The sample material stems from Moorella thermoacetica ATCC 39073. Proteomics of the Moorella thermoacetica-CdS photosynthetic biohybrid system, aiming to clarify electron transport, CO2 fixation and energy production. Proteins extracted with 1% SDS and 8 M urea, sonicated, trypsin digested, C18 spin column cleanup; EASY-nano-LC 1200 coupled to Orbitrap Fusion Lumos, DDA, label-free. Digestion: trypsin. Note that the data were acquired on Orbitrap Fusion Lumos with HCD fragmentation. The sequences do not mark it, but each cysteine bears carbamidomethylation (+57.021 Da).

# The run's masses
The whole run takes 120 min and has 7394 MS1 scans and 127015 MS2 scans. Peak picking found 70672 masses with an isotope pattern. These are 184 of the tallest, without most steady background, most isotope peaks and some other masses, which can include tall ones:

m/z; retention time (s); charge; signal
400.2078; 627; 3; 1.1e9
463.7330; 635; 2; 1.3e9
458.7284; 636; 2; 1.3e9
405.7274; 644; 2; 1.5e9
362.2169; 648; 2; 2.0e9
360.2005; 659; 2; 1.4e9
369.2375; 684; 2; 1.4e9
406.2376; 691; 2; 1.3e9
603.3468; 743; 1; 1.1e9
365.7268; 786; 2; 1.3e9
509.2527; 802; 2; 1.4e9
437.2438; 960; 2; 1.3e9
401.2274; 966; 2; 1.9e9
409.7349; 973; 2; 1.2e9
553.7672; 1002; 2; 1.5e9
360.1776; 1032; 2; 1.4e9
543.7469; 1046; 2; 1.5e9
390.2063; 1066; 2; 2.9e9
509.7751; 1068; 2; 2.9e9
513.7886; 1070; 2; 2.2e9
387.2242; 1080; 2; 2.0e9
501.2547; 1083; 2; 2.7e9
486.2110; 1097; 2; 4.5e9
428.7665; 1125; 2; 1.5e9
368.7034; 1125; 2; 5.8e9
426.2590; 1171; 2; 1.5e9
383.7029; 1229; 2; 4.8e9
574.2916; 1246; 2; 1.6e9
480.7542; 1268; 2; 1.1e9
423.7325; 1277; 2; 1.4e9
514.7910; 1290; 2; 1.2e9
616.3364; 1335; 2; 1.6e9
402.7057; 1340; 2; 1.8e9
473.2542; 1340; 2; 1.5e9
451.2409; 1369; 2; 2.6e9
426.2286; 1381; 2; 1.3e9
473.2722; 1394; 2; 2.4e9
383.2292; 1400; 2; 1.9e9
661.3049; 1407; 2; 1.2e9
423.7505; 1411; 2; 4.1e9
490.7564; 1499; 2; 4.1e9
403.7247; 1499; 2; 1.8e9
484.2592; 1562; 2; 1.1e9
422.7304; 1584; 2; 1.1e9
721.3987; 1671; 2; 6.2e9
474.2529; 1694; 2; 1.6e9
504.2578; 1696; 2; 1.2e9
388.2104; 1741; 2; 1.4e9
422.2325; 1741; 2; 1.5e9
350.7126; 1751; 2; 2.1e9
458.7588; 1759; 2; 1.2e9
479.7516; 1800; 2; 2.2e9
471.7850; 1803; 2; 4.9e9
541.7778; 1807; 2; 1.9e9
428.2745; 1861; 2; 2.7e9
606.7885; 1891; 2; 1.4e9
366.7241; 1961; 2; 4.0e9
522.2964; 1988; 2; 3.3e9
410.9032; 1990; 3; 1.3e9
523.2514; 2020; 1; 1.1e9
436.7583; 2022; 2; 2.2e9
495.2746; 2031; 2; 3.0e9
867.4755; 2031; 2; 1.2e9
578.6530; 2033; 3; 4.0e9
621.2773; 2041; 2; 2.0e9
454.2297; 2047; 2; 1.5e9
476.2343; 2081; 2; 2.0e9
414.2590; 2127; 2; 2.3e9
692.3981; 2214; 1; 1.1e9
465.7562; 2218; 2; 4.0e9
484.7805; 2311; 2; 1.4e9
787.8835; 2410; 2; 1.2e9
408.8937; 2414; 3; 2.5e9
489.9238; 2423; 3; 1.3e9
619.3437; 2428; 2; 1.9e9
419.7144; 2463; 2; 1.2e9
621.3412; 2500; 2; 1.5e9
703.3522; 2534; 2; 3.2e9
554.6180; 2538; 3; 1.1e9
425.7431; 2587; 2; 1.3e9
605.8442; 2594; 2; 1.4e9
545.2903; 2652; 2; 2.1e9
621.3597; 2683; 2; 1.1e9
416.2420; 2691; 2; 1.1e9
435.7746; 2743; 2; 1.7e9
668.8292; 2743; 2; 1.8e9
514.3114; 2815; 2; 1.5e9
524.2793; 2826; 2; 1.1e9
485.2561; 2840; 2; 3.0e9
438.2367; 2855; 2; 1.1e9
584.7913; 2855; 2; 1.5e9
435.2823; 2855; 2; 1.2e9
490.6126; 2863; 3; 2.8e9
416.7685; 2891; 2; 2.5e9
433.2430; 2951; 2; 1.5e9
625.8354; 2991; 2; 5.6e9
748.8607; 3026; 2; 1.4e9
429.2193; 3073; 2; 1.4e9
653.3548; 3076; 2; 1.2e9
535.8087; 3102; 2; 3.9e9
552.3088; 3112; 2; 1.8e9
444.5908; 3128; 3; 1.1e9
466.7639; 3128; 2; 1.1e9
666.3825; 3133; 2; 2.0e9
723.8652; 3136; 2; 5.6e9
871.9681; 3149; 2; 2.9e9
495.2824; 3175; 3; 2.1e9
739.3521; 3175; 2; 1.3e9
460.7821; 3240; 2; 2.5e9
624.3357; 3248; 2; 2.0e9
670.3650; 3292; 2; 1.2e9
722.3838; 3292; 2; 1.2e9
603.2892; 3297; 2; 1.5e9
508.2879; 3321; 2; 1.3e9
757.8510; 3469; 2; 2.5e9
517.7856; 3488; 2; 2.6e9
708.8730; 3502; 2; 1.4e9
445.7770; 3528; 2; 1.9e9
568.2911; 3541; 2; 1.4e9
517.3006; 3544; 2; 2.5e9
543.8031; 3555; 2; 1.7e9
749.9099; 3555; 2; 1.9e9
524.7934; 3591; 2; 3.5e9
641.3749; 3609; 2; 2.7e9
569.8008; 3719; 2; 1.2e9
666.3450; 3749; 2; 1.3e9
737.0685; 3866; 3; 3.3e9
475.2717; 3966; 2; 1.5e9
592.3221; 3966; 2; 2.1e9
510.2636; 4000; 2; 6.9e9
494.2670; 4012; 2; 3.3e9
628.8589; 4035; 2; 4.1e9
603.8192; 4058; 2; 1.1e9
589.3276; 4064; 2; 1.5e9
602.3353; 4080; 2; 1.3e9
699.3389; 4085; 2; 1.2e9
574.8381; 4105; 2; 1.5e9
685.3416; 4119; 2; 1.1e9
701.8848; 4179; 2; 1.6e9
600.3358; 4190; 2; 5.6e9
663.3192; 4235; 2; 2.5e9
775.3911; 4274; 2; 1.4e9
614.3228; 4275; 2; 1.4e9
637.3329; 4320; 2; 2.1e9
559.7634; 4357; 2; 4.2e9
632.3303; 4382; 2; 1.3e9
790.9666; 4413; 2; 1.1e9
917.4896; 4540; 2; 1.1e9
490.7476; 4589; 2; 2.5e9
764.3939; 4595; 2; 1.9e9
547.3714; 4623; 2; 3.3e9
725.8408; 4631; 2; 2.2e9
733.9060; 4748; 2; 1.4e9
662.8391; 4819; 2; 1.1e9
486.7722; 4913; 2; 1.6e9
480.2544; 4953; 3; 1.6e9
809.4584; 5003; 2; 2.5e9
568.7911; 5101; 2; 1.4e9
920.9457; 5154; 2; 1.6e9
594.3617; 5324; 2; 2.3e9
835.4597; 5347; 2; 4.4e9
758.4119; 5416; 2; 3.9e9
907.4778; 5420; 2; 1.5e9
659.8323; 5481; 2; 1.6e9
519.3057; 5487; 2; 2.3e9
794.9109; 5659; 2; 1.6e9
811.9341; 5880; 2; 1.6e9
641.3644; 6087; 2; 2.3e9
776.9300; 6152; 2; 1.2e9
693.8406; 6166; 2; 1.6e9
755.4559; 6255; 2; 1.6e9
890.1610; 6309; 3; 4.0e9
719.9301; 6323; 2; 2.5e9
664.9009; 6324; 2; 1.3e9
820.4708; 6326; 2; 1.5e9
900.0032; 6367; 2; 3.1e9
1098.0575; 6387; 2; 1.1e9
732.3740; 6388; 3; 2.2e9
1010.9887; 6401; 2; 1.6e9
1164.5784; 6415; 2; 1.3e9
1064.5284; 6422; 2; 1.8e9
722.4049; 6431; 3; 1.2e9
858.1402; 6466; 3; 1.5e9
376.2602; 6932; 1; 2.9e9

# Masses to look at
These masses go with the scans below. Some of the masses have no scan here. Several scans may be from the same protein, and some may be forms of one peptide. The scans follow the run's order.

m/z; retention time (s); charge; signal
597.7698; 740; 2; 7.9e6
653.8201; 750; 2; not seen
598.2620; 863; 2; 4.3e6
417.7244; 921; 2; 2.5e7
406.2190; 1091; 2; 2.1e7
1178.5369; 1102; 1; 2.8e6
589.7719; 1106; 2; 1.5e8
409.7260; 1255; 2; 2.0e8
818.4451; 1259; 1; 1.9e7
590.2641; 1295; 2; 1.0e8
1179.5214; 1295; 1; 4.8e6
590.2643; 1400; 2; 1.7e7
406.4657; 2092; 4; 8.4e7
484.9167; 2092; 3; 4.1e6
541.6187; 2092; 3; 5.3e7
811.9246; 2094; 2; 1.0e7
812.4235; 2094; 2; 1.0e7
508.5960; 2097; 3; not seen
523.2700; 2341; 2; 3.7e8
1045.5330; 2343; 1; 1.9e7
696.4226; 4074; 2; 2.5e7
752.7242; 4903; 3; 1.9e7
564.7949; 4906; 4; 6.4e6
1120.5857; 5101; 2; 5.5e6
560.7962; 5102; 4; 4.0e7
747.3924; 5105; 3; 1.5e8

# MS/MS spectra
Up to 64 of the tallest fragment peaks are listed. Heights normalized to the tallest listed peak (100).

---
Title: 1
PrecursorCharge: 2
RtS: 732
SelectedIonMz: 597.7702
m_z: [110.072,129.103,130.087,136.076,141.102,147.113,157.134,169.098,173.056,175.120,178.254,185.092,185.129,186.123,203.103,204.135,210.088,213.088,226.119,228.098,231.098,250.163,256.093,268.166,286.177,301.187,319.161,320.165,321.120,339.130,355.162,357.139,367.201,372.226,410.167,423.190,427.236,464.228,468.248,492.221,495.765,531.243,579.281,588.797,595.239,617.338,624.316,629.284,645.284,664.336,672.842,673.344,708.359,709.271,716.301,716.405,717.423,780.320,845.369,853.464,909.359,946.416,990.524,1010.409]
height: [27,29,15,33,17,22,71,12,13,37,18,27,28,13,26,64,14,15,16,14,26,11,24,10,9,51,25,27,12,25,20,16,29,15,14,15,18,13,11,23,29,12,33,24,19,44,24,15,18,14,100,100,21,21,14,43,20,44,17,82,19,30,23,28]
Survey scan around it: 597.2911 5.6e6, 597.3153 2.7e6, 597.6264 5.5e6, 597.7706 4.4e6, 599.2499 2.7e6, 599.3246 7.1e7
Rank 1: ALTEANGDM[Oxidation]EK
Conf.: 99%
Fragment matches:
147.113: y1
423.190: y3
595.239: y5
780.320: y7
909.359: y8
1010.409: y9
185.129: b2
286.177: b3
129.103: y1-18
130.087: y1-17
531.243: y5-64
645.284: y6-64
845.369: y8-64
946.416: y9-64
268.166: b3-18
468.248: b5-18
157.134: a2

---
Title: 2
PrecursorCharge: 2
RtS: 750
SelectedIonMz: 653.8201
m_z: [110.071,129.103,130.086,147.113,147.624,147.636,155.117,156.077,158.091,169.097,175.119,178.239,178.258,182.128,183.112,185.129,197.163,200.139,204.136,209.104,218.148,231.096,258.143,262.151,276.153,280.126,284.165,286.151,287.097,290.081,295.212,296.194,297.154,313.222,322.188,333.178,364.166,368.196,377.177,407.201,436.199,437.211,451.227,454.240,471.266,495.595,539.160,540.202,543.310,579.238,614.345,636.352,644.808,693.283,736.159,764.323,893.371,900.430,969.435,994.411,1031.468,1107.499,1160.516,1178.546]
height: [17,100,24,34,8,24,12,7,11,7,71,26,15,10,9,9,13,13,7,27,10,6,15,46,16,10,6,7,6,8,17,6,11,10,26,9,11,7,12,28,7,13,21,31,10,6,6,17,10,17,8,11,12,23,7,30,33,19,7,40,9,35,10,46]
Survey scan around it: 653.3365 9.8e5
Rank 1: KALTEANGDMEK
Conf.: 99%
Fragment matches:
147.113: y1
276.153: y2
407.201: y3
579.238: y5
693.283: y6
764.323: y7
893.371: y8
994.411: y9
1107.499: y10
1178.546: y11
200.139: b2
313.222: b3
543.310: b5
614.345: b6
900.430: b9
1031.468: b10
1160.516: b11
129.103: y1-18
130.086: y1-17
258.143: y2-18
182.128: b2-18
183.112: b2-17
295.212: b3-18
296.194: b3-17
644.808: p-18(2+)
185.129: AL internal
231.096: TE internal
287.097: NGD internal

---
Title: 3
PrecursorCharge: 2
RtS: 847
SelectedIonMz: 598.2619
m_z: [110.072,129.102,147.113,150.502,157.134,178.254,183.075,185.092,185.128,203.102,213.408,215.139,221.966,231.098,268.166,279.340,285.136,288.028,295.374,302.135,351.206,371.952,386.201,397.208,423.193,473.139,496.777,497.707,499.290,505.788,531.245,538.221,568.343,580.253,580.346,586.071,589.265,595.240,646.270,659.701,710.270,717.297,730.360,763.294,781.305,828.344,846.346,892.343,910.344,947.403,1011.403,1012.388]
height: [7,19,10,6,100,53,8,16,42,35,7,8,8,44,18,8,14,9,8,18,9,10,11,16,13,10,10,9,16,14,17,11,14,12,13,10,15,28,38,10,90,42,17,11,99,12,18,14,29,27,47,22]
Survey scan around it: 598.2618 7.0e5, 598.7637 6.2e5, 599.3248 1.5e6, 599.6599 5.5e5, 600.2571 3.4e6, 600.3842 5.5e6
Against scan 1, this peptide measures about 0.98 Da heavier. The peaks in common include scan 1's b2, y1, y3 and y5. Moved by the same mass: scan 1's y7 to 781.305, y8 to 910.344, y9 to 1011.403.
Rank 1: ALTEAN[Deamidated]GDM[Oxidation]EK
Conf.: 99%
Fragment matches:
147.113: y1
423.193: y3
538.221: y4
595.240: y5
710.270: y6
781.305: y7
910.344: y8
1011.403: y9
185.128: b2
129.102: y1-18
531.245: y5-64
646.270: y6-64
763.294: y7-18
846.346: y8-64
892.343: y8-18
947.403: y9-64
268.166: b3-18
397.208: b4-18
157.134: a2
589.265: p-18(2+)
203.102: TE-28 internal
215.139: LT internal
231.098: TE internal
302.135: TEA internal

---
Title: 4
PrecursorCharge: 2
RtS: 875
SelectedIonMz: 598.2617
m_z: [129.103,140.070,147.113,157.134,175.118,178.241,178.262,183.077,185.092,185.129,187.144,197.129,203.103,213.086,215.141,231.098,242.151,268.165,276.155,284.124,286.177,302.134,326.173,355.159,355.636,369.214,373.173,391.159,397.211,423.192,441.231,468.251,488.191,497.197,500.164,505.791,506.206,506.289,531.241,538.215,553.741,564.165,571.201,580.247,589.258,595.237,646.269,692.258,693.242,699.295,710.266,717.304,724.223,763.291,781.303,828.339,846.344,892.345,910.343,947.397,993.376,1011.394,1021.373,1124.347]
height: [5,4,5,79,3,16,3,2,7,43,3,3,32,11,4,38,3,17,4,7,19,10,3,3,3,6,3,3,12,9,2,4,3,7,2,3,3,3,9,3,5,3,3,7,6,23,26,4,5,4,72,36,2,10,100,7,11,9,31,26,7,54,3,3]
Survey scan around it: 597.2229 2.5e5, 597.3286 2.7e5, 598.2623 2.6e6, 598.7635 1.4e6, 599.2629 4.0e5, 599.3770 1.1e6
The same precursor as scan 3 and at about the same time. The peaks in common include scan 3's y1, y3, y4, y5, y6, y7, y8 and y9.
Rank 1: ALTEAN[Deamidated]GDM[Oxidation]EK
Conf.: 99%
Fragment matches:
147.113: y1
276.155: y2
423.192: y3
538.215: y4
595.237: y5
710.266: y6
355.636: y6(2+)
781.303: y7
391.159: y7(2+)
910.343: y8
1011.394: y9
506.206: y9(2+)
185.129: b2
286.177: b3
129.103: y1-18
531.241: y5-64
646.269: y6-64
692.258: y6-18
693.242: y6-17
717.304: y7-64
763.291: y7-18
846.344: y8-64
892.345: y8-18
947.397: y9-64
993.376: y9-18
497.197: y9-18(2+)
553.741: y10-18(2+)
268.165: b3-18
397.211: b4-18
468.251: b5-18
157.134: a2
589.258: p-18(2+)
187.144: LT-28 internal
197.129: LT-18 internal
203.103: TE-28 internal
213.086: TE-18 internal
215.141: LT internal
231.098: TE internal
284.124: TEA-18 internal
302.134: TEA internal

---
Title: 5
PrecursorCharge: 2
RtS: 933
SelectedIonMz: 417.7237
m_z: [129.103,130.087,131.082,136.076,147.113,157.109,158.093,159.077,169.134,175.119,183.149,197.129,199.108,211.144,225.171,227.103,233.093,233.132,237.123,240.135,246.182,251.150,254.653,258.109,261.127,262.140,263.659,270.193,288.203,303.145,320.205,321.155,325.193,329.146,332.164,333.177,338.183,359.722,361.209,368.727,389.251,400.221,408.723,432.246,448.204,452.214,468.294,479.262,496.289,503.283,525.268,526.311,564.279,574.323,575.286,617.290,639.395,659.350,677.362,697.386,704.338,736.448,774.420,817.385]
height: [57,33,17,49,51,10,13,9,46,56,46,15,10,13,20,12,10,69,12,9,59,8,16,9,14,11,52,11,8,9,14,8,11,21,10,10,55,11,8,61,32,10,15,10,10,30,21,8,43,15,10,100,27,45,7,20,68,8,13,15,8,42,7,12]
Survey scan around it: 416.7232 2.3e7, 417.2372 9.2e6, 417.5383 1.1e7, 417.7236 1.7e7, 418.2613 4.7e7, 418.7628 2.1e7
Rank 1: M[Oxidation]IAAADVK
Conf.: 99%
Fragment matches:
147.113: y1
246.182: y2
361.209: y3
432.246: y4
503.283: y5
574.323: y6
261.127: b2
332.164: b3
129.103: y1-18
130.087: y1-17
525.268: b6-64
233.132: a2
408.723: p-18(2+)
258.109: AAD internal
329.146: AAAD internal
Likely also present: VPLHTLR [z=2] - y1 175.119, b2 197.129, y2 288.203, y3 389.251, y4 526.311, y5 639.395, y6 736.448

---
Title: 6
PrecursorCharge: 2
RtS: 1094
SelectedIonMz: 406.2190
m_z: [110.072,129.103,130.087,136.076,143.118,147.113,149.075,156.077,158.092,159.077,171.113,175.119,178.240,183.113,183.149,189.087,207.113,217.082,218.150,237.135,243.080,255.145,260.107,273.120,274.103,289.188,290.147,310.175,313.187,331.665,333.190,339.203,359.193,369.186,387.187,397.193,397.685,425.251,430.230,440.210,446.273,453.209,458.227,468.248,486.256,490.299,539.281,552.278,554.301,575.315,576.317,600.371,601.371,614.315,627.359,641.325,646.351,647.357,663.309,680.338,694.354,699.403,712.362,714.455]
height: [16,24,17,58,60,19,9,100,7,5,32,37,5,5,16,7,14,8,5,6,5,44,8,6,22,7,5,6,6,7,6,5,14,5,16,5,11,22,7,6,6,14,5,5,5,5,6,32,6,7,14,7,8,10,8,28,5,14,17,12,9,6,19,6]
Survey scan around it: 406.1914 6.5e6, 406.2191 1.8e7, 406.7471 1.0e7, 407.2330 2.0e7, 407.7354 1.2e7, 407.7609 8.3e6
Rank 1: VASEGLVH
Conf.: 99%
Fragment matches:
156.077: y1
255.145: y2
425.251: y4
641.325: y6
712.362: y7
171.113: b2
387.187: b4
237.135: y2-18
694.354: y7-18
539.281: b6-18
143.118: a2
359.193: a4
274.103: SEG internal
110.072: immonium H

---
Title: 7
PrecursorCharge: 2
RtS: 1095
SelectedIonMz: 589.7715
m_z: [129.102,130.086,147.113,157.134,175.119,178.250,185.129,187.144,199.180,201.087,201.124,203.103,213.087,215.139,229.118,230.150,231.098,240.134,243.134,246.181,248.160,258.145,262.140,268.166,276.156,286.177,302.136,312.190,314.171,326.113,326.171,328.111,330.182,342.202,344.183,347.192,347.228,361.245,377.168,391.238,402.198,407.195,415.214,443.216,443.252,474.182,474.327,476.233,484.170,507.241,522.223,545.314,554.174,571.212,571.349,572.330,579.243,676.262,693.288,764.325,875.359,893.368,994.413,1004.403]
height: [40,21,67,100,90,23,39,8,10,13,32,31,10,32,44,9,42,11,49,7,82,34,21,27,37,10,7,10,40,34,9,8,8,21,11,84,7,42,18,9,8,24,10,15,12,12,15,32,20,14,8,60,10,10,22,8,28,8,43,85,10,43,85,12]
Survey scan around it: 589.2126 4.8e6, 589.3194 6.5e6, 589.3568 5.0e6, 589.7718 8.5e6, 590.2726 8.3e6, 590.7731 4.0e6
Relative to scan 1, this peptide measures about 16.00 Da lighter. Recurring here: scan 1's b2, b3 and y1. Shifted by that mass: that scan's y3 to 407.195, y5 to 579.243, y7 to 764.325, y8 to 893.368, y9 to 994.413.
Rank 1: ALTEANGDMEK
Conf.: 99%
Fragment matches:
147.113: y1
276.156: y2
407.195: y3
522.223: y4
579.243: y5
693.288: y6
764.325: y7
893.368: y8
994.413: y9
185.129: b2
286.177: b3
415.214: b4
129.102: y1-18
130.086: y1-17
258.145: y2-18
676.262: y6-17
875.359: y8-18
268.166: b3-18
157.134: a2
302.136: TEA internal
326.171: LTE-18 internal
344.183: LTE internal

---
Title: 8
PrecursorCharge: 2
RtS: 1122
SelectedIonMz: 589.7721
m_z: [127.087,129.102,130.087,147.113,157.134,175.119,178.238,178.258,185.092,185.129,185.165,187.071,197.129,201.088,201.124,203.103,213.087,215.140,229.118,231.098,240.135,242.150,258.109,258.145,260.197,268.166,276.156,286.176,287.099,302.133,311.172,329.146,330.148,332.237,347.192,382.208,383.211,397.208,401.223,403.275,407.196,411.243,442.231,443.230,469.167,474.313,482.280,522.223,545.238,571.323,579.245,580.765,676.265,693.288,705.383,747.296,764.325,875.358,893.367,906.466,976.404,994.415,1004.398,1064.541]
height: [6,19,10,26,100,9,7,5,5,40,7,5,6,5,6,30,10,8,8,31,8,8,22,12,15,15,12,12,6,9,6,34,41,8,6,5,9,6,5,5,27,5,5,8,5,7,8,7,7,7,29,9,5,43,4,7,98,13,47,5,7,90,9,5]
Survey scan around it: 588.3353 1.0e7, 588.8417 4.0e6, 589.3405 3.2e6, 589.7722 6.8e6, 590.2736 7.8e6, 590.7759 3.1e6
Same precursor as scan 7 and at about the same time. Shared peaks include scan 7's y2, y3, y4, y5, y6, y7, y8 and y9.
Rank 1: ALTEANGDMEK
Conf.: 99%
Fragment matches:
147.113: y1
276.156: y2
407.196: y3
522.223: y4
579.245: y5
693.288: y6
764.325: y7
893.367: y8
994.415: y9
185.129: b2
286.176: b3
129.102: y1-18
130.087: y1-17
258.145: y2-18
676.265: y6-17
747.296: y7-17
875.358: y8-18
976.404: y9-18
268.166: b3-18
397.208: b4-18
157.134: a2
580.765: p-18(2+)
197.129: LT-18 internal
201.088: EA internal
203.103: TE-28 internal
213.087: TE-18 internal
215.140: LT internal
231.098: TE internal
287.099: NGD internal
302.133: TEA internal

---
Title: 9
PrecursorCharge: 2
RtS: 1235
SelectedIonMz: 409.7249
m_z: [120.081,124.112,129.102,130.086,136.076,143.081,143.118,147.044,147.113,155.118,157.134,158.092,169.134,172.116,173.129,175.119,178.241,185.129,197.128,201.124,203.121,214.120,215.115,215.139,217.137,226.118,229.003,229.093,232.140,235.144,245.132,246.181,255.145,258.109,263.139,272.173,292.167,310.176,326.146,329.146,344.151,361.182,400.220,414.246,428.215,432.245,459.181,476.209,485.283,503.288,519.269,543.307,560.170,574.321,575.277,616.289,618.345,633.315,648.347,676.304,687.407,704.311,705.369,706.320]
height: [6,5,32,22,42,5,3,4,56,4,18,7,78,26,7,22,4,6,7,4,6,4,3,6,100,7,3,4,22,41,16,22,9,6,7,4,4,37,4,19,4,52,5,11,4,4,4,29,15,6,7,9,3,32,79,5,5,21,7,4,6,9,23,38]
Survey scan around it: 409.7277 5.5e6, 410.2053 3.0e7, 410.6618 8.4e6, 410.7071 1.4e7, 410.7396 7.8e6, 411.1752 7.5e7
Against scan 5, this peptide measures about 16.00 Da lighter. The peaks in common include that scan's y1, y2, y4, y5 and y6. Shifted by that mass: that scan's b2 to 245.132.
Rank 1: MIAAADVK
Conf.: 99%
Fragment matches:
147.113: y1
246.181: y2
432.245: y4
503.288: y5
574.321: y6
687.407: y7
245.132: b2
129.102: y1-18
130.086: y1-17
217.137: a2
214.120: AAA internal
258.109: AAD internal
329.146: AAAD internal
Likely also present: LMVDEGR [z=2] - y1 175.119, y2 232.140, y3 361.182, y4 476.209, y5 575.277, y6 706.320

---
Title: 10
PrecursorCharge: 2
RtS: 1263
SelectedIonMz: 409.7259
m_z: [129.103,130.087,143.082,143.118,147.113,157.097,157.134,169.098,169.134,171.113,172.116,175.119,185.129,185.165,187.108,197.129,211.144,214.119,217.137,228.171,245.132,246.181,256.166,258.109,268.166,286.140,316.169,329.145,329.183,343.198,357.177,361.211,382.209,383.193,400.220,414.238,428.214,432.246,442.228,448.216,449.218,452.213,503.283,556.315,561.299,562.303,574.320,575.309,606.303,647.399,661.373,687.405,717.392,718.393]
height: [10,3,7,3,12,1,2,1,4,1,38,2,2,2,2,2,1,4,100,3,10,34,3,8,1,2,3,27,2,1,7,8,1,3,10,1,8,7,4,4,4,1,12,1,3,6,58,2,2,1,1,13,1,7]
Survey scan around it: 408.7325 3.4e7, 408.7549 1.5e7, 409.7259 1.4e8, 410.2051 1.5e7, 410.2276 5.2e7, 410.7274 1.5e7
Same precursor as scan 9 and at about the same time. Shared peaks include scan 9's b2, y1, y2, y4, y5, y6 and y7.
Rank 1: MIAAADVK
Conf.: 99%
Fragment matches:
147.113: y1
246.181: y2
361.211: y3
432.246: y4
503.283: y5
574.320: y6
687.405: y7
245.132: b2
316.169: b3
129.103: y1-18
130.087: y1-17
228.171: y2-18
343.198: y3-18
414.238: y4-18
556.315: y6-18
217.137: a2
143.082: AA internal
157.134: IA-28 internal
185.129: IA internal
214.119: AAA internal
258.109: AAD internal
286.140: ADV internal
329.145: AAAD internal
357.177: AADV internal
Likely also present: VGVLGSER [z=2] - b2 157.097, y1 175.119, b3 256.166, y4 448.216, y5 561.299, y7 717.392

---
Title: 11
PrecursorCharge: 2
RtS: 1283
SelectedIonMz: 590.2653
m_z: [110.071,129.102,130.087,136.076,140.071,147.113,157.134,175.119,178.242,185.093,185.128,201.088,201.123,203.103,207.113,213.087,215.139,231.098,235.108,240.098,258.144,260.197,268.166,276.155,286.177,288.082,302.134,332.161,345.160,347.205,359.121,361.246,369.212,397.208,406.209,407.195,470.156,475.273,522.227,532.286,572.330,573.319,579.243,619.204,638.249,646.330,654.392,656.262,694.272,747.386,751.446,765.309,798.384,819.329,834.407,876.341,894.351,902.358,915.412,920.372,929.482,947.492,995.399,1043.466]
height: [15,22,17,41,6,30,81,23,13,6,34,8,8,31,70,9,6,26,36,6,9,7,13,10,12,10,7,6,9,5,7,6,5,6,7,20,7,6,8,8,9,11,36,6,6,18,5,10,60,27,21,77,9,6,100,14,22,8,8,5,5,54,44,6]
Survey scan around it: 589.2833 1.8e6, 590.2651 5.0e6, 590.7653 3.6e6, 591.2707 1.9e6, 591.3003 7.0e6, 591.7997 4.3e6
Compared with scan 8, the neutral mass is about 0.99 Da heavier. Recurring here: that scan's b2, b3, y1, y2, y3, y4 and y5. Moved by the same mass: scan 8's y6 to 694.272, y7 to 765.309, y8 to 894.351, y9 to 995.399.
Rank 1: ALTEAN[Deamidated]GDMEK
Conf.: 99%
Fragment matches:
147.113: y1
276.155: y2
407.195: y3
522.227: y4
579.243: y5
694.272: y6
765.309: y7
894.351: y8
995.399: y9
185.128: b2
286.177: b3
129.102: y1-18
130.087: y1-17
258.144: y2-18
876.341: y8-18
268.166: b3-18
397.208: b4-18
157.134: a2
201.088: EA internal
203.103: TE-28 internal
213.087: TE-18 internal
215.139: LT internal
231.098: TE internal
288.082: N[Deamidated]GD internal
302.134: TEA internal
359.121: AN[Deamidated]GD internal

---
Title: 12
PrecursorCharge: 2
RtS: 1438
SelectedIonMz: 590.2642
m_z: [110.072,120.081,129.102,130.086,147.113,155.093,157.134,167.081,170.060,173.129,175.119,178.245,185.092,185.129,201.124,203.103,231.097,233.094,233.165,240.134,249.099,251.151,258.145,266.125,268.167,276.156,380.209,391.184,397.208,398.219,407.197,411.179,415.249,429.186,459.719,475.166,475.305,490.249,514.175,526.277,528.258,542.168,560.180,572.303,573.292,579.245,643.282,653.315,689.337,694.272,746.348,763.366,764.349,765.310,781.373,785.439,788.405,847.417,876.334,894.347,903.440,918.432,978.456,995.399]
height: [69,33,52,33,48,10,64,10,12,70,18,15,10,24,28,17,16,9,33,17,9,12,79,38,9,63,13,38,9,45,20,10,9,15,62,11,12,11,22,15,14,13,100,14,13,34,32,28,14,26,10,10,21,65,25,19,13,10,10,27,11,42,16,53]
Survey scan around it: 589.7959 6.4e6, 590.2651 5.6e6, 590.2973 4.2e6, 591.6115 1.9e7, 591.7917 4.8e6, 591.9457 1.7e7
Same precursor as scan 11, but 3 min later. The peaks in common include that scan's y1, y2, y3, y5, y6, y7, y8 and y9.
Rank 1: ALTEAN[Deamidated]GDMEK
Conf.: 99%
Fragment matches:
147.113: y1
276.156: y2
407.197: y3
579.245: y5
694.272: y6
765.310: y7
894.347: y8
995.399: y9
185.129: b2
129.102: y1-18
130.086: y1-17
258.145: y2-18
876.334: y8-18
268.167: b3-18
397.208: b4-18
157.134: a2

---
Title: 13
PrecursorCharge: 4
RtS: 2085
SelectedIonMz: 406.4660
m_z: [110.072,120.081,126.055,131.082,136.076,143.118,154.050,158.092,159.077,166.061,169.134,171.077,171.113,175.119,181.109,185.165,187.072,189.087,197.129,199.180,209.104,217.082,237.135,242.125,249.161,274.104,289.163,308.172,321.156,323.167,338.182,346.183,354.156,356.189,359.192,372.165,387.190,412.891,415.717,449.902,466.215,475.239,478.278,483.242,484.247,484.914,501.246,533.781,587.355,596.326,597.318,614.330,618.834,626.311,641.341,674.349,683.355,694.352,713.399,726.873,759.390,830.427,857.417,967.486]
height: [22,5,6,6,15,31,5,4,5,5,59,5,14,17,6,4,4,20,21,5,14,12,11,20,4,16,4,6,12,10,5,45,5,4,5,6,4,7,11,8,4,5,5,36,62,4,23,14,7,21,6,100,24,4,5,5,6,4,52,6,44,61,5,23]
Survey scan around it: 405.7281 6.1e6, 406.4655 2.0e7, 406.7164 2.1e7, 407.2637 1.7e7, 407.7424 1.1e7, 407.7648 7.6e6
Against scan 6, this peptide measures about 811.41 Da heavier. Recurring here: that scan's b2 and b4. Shifted by that mass: scan 6's y1 to 967.486 (y9 here).
Rank 1: VASEGLVHAYIHGGGR
Conf.: 99%
Fragment matches:
175.119: y1
289.163: y3
346.183: y4
483.242: y5
242.125: y5(2+)
596.326: y6
759.390: y7
830.427: y8
415.717: y8(2+)
967.486: y9
484.247: y9(2+)
323.167: y9(3+)
533.781: y10(2+)
356.189: y10(3+)
618.834: y12(2+)
412.891: y12(3+)
683.355: y13(2+)
726.873: y14(2+)
484.914: y14(3+)
171.113: b2
387.190: b4
158.092: y1-17
466.215: y5-17
674.349: y13-18(2+)
143.118: a2
359.192: a4
131.082: AS-28 internal
159.077: AS internal
181.109: HA-28 internal
187.072: EG internal
189.087: SE-28 internal
209.104: HA internal
217.082: SE internal
237.135: VH internal
274.104: SEG internal
308.172: VHA internal
372.165: HAY internal
110.072: immonium H
136.076: immonium Y

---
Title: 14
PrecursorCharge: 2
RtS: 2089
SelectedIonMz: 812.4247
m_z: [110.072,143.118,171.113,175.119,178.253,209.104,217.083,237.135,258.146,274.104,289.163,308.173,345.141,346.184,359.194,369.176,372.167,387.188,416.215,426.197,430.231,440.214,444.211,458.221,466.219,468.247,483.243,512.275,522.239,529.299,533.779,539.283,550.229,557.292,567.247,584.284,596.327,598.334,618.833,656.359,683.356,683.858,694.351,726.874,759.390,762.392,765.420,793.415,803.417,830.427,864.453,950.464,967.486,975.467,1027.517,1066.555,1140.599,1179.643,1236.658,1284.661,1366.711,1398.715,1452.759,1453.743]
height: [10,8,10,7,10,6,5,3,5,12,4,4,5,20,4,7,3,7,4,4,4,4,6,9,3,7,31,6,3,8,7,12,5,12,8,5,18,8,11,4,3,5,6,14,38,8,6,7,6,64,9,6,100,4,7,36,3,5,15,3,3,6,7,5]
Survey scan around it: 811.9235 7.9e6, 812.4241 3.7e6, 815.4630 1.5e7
Rank 1: VASEGLVHAYIHGGGR selected as M+1
Conf.: 99%
Fragment matches:
175.119: y1
289.163: y3
346.184: y4
483.243: y5
596.327: y6
759.390: y7
830.427: y8
967.486: y9
1066.555: y10
533.779: y10(2+)
1179.643: y11
1236.658: y12
618.833: y12(2+)
683.356: y13(2+)
726.874: y14(2+)
762.392: y15(2+)
171.113: b2
258.146: b3
387.188: b4
444.211: b5
557.292: b6
656.359: b7
793.415: b8
864.453: b9
1027.517: b10
1140.599: b11
466.219: y5-17
950.464: y9-17
369.176: b4-18
426.197: b5-18
539.283: b6-18
143.118: a2
359.194: a4
416.215: a5
529.299: a6
803.417: p-17(2+)
209.104: HA internal
217.083: SE internal
237.135: VH internal
274.104: SEG internal
308.173: VHA internal
345.141: ASEG internal
372.167: HAY internal
110.072: immonium H
683.858: y13(2+) M+1

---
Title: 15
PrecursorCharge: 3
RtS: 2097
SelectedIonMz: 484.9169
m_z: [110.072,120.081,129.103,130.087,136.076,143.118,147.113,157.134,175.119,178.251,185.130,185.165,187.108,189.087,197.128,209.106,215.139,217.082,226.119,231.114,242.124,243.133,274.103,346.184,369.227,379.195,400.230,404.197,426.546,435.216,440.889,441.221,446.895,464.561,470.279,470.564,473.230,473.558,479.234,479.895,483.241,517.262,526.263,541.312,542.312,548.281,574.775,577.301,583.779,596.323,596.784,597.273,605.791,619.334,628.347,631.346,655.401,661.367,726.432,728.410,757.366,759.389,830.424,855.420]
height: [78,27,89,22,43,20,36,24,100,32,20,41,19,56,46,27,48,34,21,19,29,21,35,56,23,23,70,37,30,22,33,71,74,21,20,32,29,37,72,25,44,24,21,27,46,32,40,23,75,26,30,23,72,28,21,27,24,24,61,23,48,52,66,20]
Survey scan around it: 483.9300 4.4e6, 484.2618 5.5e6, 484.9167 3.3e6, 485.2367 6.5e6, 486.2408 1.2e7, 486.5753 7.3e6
Against scan 13, this peptide measures about 170.11 Da lighter. The two peak together, so the shorter may have broken off the longer in the ion source. Recurring here: scan 13's y1, y4, y5, y5(2+), y6, y7 and y8. Shifted by that mass: that scan's b4 to 217.082 (b2 here).
Rank 1: SEGLVHAYIHGGGR
Conf.: 99%
Fragment matches:
175.119: y1
346.184: y4
483.241: y5
242.124: y5(2+)
596.323: y6
759.389: y7
830.424: y8
217.082: b2
274.103: b3
189.087: a2
479.234: p-17(3+)
110.072: immonium H
136.076: immonium Y

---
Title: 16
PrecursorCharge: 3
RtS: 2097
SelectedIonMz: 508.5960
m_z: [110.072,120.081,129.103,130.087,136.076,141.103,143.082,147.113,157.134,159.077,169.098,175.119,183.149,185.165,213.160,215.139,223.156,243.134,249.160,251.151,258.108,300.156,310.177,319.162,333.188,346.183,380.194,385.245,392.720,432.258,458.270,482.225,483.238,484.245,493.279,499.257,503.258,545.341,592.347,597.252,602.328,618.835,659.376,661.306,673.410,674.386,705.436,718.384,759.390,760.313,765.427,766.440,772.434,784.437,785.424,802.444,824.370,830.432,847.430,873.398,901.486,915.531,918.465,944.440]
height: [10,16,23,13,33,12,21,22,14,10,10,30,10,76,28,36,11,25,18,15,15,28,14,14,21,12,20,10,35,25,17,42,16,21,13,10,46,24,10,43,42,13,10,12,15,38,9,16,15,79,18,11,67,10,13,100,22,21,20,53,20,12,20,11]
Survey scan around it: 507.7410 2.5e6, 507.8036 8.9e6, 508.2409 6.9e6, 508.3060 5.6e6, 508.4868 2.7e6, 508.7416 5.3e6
Compared with scan 15, this peptide measures about 71.04 Da heavier. Shared peaks include that scan's y1, y4, y5, y7 and y8.
Rank 1: ASEGLVHAYIHGGGR
Conf.: 90%
Fragment matches:
175.119: y1
346.183: y4
483.238: y5
759.390: y7
380.194: y7(2+)
830.432: y8
484.245: y9(2+)
618.835: y12(2+)
159.077: b2
110.072: immonium H
136.076: immonium Y

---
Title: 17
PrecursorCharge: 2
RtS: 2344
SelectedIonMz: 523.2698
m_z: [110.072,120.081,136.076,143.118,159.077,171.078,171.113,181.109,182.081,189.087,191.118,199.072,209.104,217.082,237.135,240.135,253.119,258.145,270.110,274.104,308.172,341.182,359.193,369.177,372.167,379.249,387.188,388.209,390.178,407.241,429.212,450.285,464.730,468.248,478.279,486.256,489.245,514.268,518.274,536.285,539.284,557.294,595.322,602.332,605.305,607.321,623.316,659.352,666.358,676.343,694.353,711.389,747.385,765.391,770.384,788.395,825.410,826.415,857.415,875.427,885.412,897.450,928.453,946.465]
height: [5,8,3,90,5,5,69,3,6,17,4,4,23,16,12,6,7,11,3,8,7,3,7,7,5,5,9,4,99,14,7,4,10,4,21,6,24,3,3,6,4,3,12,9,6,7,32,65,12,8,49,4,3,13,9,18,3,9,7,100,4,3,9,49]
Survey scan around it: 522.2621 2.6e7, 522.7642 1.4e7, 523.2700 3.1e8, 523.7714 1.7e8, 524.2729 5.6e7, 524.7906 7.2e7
Against scan 6, this peptide measures about 234.10 Da heavier. Shared peaks include scan 6's b2 and b4. Moved by the same mass: scan 6's y1 to 390.178 (y3 here), y2 to 489.245 (y4 here), y4 to 659.352 (y6 here), y6 to 875.427 (y8 here), y7 to 946.465 (y9 here).
Rank 1: VASEGLVHAY
Conf.: 99%
Fragment matches:
182.081: y1
253.119: y2
390.178: y3
489.245: y4
602.332: y5
659.352: y6
788.395: y7
875.427: y8
946.465: y9
171.113: b2
258.145: b3
387.188: b4
557.294: b6
372.167: y3-18
770.384: y7-18
857.415: y8-18
429.212: y8-18(2+)
928.453: y9-18
464.730: y9-18(2+)
240.135: b3-18
369.177: b4-18
539.284: b6-18
388.209: b8-18(2+)
143.118: a2
359.193: a4
514.268: p-18(2+)
159.077: AS internal
181.109: HA-28 internal
189.087: SE-28 internal
199.072: SE-18 internal
209.104: HA internal
217.082: SE internal
237.135: VH internal
274.104: SEG internal
308.172: VHA internal
407.241: GLVH internal
110.072: immonium H
136.076: immonium Y

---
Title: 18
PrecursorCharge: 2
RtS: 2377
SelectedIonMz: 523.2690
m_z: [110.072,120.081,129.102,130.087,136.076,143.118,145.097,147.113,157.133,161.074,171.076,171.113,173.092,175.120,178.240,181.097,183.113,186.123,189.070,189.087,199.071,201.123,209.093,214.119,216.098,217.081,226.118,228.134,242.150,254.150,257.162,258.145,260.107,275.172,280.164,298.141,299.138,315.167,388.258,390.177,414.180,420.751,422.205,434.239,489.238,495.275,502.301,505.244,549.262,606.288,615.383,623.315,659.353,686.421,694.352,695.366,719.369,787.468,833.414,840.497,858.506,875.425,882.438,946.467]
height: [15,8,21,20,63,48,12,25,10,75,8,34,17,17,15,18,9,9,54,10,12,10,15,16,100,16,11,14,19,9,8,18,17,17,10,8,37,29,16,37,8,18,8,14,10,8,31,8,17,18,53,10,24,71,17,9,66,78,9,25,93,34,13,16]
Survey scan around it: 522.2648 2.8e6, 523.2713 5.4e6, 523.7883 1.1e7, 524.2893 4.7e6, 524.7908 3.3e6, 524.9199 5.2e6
The same precursor as scan 17. Shared peaks include that scan's b2, b3, y3, y6, y8 and y9.
Rank 1: VASEGLVHAY
Conf.: 85%
Not ruled out: another sequence or form (confidence 15%)
Fragment matches:
390.177: y3
659.353: y6
875.425: y8
946.467: y9
171.113: b2
258.145: b3
143.118: a2
110.072: immonium H
136.076: immonium Y

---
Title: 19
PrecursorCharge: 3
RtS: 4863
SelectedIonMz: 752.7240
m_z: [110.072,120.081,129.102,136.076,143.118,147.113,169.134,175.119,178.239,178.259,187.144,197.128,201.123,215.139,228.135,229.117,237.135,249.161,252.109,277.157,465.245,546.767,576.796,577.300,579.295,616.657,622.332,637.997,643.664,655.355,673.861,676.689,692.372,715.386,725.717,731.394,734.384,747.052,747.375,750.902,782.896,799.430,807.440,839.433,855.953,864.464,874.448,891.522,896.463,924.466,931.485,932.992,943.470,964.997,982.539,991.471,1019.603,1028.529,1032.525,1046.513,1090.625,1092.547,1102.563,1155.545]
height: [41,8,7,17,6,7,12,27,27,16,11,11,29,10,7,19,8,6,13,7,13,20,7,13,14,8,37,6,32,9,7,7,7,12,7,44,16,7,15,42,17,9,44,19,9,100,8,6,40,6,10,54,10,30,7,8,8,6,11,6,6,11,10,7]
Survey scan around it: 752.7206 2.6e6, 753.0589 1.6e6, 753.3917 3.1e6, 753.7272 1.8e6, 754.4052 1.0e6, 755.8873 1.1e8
Rank 1: DLVHNLAM[Oxidation]QVAASRPEYVAR
Conf.: 90%
Fragment matches:
175.119: y1
734.384: y6
673.861: y12(2+)
747.375: y13(2+)
782.896: y14(2+)
839.433: y15(2+)
896.463: y16(2+)
964.997: y17(2+)
643.664: y17(3+)
676.689: y18(3+)
229.117: b2
465.245: b4
579.295: b5
692.372: b6
1102.563: y10-17
750.902: y14-64(2+)
807.440: y15-64(2+)
864.464: y16-64(2+)
932.992: y17-64(2+)
1032.525: b19-18(2+)
201.123: a2
731.394: p-64(3+)
747.052: p-17(3+)
110.072: immonium H
136.076: immonium Y

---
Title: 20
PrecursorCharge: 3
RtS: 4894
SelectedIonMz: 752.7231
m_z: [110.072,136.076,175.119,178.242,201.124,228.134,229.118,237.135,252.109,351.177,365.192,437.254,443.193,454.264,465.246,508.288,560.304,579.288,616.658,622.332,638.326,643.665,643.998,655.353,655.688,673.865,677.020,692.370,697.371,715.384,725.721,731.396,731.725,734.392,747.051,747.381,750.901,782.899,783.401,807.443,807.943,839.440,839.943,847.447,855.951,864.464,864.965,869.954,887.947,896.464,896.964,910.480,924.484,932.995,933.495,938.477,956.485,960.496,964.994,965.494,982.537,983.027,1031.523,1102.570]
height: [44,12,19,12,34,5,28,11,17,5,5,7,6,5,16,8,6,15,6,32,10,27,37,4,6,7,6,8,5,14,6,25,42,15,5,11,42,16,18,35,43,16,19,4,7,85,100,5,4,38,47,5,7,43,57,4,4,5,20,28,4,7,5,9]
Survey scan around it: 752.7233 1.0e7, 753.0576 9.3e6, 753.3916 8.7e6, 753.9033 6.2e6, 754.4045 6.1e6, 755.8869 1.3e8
Same precursor as scan 19. Recurring here: scan 19's y6, y12(2+), y13(2+), y14(2+), y15(2+), y16(2+), y17(2+) and y17(3+).
Rank 1: DLVHNLAM[Oxidation]QVAASRPEYVAR
Conf.: 99%
Fragment matches:
175.119: y1
508.288: y4
734.392: y6
560.304: y10(2+)
673.865: y12(2+)
747.381: y13(2+)
782.899: y14(2+)
839.440: y15(2+)
896.464: y16(2+)
964.994: y17(2+)
643.665: y17(3+)
229.118: b2
465.246: b4
579.288: b5
692.370: b6
960.496: y8-17
1031.523: y9-17
1102.570: y10-17
715.384: y13-64(2+)
750.901: y14-64(2+)
807.443: y15-64(2+)
864.464: y16-64(2+)
887.947: y16-17(2+)
932.995: y17-64(2+)
201.124: a2
437.254: a4
731.396: p-64(3+)
747.051: p-17(3+)
351.177: VHN internal
365.192: HNL internal
110.072: immonium H
136.076: immonium Y
643.998: y17(3+) M+1
731.725: p-64(3+) M+1
783.401: y14(2+) M+1
807.943: y15-64(2+) M+1
839.943: y15(2+) M+1
864.965: y16-64(2+) M+1
896.964: y16(2+) M+1
933.495: y17-64(2+) M+1
965.494: y17(2+) M+1

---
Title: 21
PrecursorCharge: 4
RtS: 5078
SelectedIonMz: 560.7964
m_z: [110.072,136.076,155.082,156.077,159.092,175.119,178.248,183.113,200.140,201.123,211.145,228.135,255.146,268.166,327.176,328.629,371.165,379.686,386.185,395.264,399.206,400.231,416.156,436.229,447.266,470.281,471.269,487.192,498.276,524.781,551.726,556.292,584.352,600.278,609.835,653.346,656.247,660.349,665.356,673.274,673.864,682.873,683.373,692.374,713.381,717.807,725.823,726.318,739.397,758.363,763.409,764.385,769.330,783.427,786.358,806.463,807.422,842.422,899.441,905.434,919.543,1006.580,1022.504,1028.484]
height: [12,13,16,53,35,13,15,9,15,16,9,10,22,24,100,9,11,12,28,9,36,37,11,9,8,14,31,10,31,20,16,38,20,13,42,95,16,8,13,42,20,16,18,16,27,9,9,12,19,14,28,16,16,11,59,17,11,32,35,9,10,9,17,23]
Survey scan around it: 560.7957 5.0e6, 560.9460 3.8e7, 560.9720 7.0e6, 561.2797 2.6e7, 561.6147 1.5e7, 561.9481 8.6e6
Against scan 20, this peptide measures about 15.99 Da lighter. Shared peaks include scan 20's b6, y1 and y12(2+).
Rank 1: DLVHNLAMQVAASRPEYVAR
Conf.: 90%
Fragment matches:
175.119: y1
524.781: y9(2+)
609.835: y11(2+)
673.864: y12(2+)
692.374: b6
763.409: b7
1022.504: b9
665.356: y12-17(2+)
201.123: a2
556.292: p-18(4+)
110.072: immonium H
136.076: immonium Y

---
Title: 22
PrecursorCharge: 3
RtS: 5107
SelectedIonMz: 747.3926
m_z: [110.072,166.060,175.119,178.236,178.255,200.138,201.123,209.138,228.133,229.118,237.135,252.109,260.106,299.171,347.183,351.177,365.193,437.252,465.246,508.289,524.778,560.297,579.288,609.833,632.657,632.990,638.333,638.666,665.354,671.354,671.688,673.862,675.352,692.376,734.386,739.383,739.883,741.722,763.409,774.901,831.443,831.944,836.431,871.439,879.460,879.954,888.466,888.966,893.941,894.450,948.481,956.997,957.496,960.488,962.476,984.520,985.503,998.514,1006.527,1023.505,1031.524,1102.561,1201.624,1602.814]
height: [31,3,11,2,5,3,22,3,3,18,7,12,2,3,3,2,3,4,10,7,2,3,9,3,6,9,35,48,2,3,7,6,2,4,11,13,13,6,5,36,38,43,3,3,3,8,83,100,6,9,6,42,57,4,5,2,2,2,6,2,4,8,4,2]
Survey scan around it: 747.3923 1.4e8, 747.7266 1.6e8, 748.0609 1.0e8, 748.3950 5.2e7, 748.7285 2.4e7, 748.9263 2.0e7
Same neutral mass as scan 21, in a different charge state and at about the same time. Shared peaks include that scan's b6, b7, y1, y9(2+), y11(2+) and y12(2+).
Rank 1: DLVHNLAMQVAASRPEYVAR
Conf.: 99%
Fragment matches:
175.119: y1
508.289: y4
734.386: y6
524.778: y9(2+)
560.297: y10(2+)
609.833: y11(2+)
673.862: y12(2+)
739.383: y13(2+)
774.901: y14(2+)
831.443: y15(2+)
888.466: y16(2+)
956.997: y17(2+)
638.333: y17(3+)
1006.527: y18(2+)
671.354: y18(3+)
229.118: b2
465.246: b4
579.288: b5
692.376: b6
763.409: b7
894.450: b8
948.481: b17(2+)
960.488: y8-17
1031.524: y9-17
1102.561: y10-17
1201.624: y11-17
665.354: y12-17(2+)
879.460: y16-18(2+)
879.954: y16-17(2+)
675.352: b6-17
201.123: a2
437.252: a4
741.722: p-17(3+)
200.138: NL-28 internal
209.138: VH-28 internal
228.133: NL internal
237.135: VH internal
252.109: HN internal
260.106: MQ internal
299.171: NLA internal
351.177: VHN internal
365.193: HNL internal
110.072: immonium H
638.666: y17(3+) M+1
671.688: y18(3+) M+1
739.883: y13(2+) M+1
831.944: y15(2+) M+1
888.966: y16(2+) M+1
957.496: y17(2+) M+1

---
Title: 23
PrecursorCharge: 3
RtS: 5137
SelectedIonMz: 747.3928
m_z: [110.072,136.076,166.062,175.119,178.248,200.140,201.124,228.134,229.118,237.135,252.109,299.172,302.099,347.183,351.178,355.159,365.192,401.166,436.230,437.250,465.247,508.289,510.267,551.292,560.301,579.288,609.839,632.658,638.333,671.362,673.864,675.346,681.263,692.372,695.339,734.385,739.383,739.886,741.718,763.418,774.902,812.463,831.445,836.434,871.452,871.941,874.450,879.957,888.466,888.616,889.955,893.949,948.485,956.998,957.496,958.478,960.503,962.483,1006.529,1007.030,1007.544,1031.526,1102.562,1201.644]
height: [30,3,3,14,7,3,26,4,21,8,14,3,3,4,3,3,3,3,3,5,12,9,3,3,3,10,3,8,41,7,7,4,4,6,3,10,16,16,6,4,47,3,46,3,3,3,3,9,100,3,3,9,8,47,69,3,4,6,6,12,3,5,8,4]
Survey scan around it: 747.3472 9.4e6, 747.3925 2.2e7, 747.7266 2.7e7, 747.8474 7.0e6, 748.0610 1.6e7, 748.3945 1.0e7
Same neutral mass as scan 21, at another charge. Recurring here: scan 21's b6, b7, y1, y11(2+) and y12(2+).
Rank 1: DLVHNLAMQVAASRPEYVAR
Conf.: 99%
Fragment matches:
175.119: y1
508.289: y4
734.385: y6
560.301: y10(2+)
609.839: y11(2+)
673.864: y12(2+)
739.383: y13(2+)
774.902: y14(2+)
831.445: y15(2+)
888.466: y16(2+)
956.998: y17(2+)
638.333: y17(3+)
1006.529: y18(2+)
229.118: b2
465.247: b4
579.288: b5
692.372: b6
763.418: b7
948.485: b17(2+)
1031.526: y9-17
1102.562: y10-17
551.292: y10-18(2+)
1201.644: y11-17
879.957: y16-17(2+)
675.346: b6-17
201.124: a2
437.250: a4
741.718: p-17(3+)
200.140: NL-28 internal
228.134: NL internal
237.135: VH internal
252.109: HN internal
299.172: NLA internal
351.178: VHN internal
365.192: HNL internal
436.230: HNLA internal
110.072: immonium H
136.076: immonium Y
739.886: y13(2+) M+1
957.496: y17(2+) M+1
1007.030: y18(2+) M+1

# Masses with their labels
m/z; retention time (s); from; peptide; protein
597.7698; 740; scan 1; ALTEANGDM[Oxidation]EK; tsf
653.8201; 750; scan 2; KALTEANGDMEK; tsf
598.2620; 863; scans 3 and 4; ALTEAN[Deamidated]GDM[Oxidation]EK; tsf
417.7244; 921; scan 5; M[Oxidation]IAAADVK; tsf
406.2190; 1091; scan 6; VASEGLVH; tsf
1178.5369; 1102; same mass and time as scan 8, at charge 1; ALTEANGDMEK; tsf
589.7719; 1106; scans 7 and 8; ALTEANGDMEK; tsf
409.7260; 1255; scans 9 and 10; MIAAADVK; tsf
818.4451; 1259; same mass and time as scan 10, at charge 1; MIAAADVK; tsf
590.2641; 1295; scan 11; ALTEAN[Deamidated]GDMEK; tsf
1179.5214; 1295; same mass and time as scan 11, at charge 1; ALTEAN[Deamidated]GDMEK; tsf
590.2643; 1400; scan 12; ALTEAN[Deamidated]GDMEK; tsf
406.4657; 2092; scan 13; VASEGLVHAYIHGGGR; tsf
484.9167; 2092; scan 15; SEGLVHAYIHGGGR; tsf
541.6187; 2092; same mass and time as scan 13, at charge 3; VASEGLVHAYIHGGGR; tsf
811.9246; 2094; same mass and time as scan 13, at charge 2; VASEGLVHAYIHGGGR; tsf
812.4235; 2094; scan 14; VASEGLVHAYIHGGGR selected as M+1; tsf
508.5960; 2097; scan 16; ASEGLVHAYIHGGGR; tsf
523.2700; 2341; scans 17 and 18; VASEGLVHAY; tsf
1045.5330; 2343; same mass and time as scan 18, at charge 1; VASEGLVHAY; tsf
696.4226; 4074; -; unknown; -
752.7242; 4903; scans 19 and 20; DLVHNLAM[Oxidation]QVAASRPEYVAR; tsf
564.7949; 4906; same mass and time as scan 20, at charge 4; DLVHNLAM[Oxidation]QVAASRPEYVAR; tsf
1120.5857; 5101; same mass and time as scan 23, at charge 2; DLVHNLAMQVAASRPEYVAR; tsf
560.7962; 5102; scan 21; DLVHNLAMQVAASRPEYVAR; tsf
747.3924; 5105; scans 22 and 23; DLVHNLAMQVAASRPEYVAR; tsf

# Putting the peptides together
- Scans 1, 2, 3, 4, 5, 6, 7, 8, 9, 10, 11, 12, 13, 14, 15, 16, 17, 18, 19, 20, 21, 22 and 23: 9 peptides of Elongation factor Ts (tsf, Q2RJP2). These scans cover residues 1-8, 23-34, 54-69 and 91-110 of its 203 residues.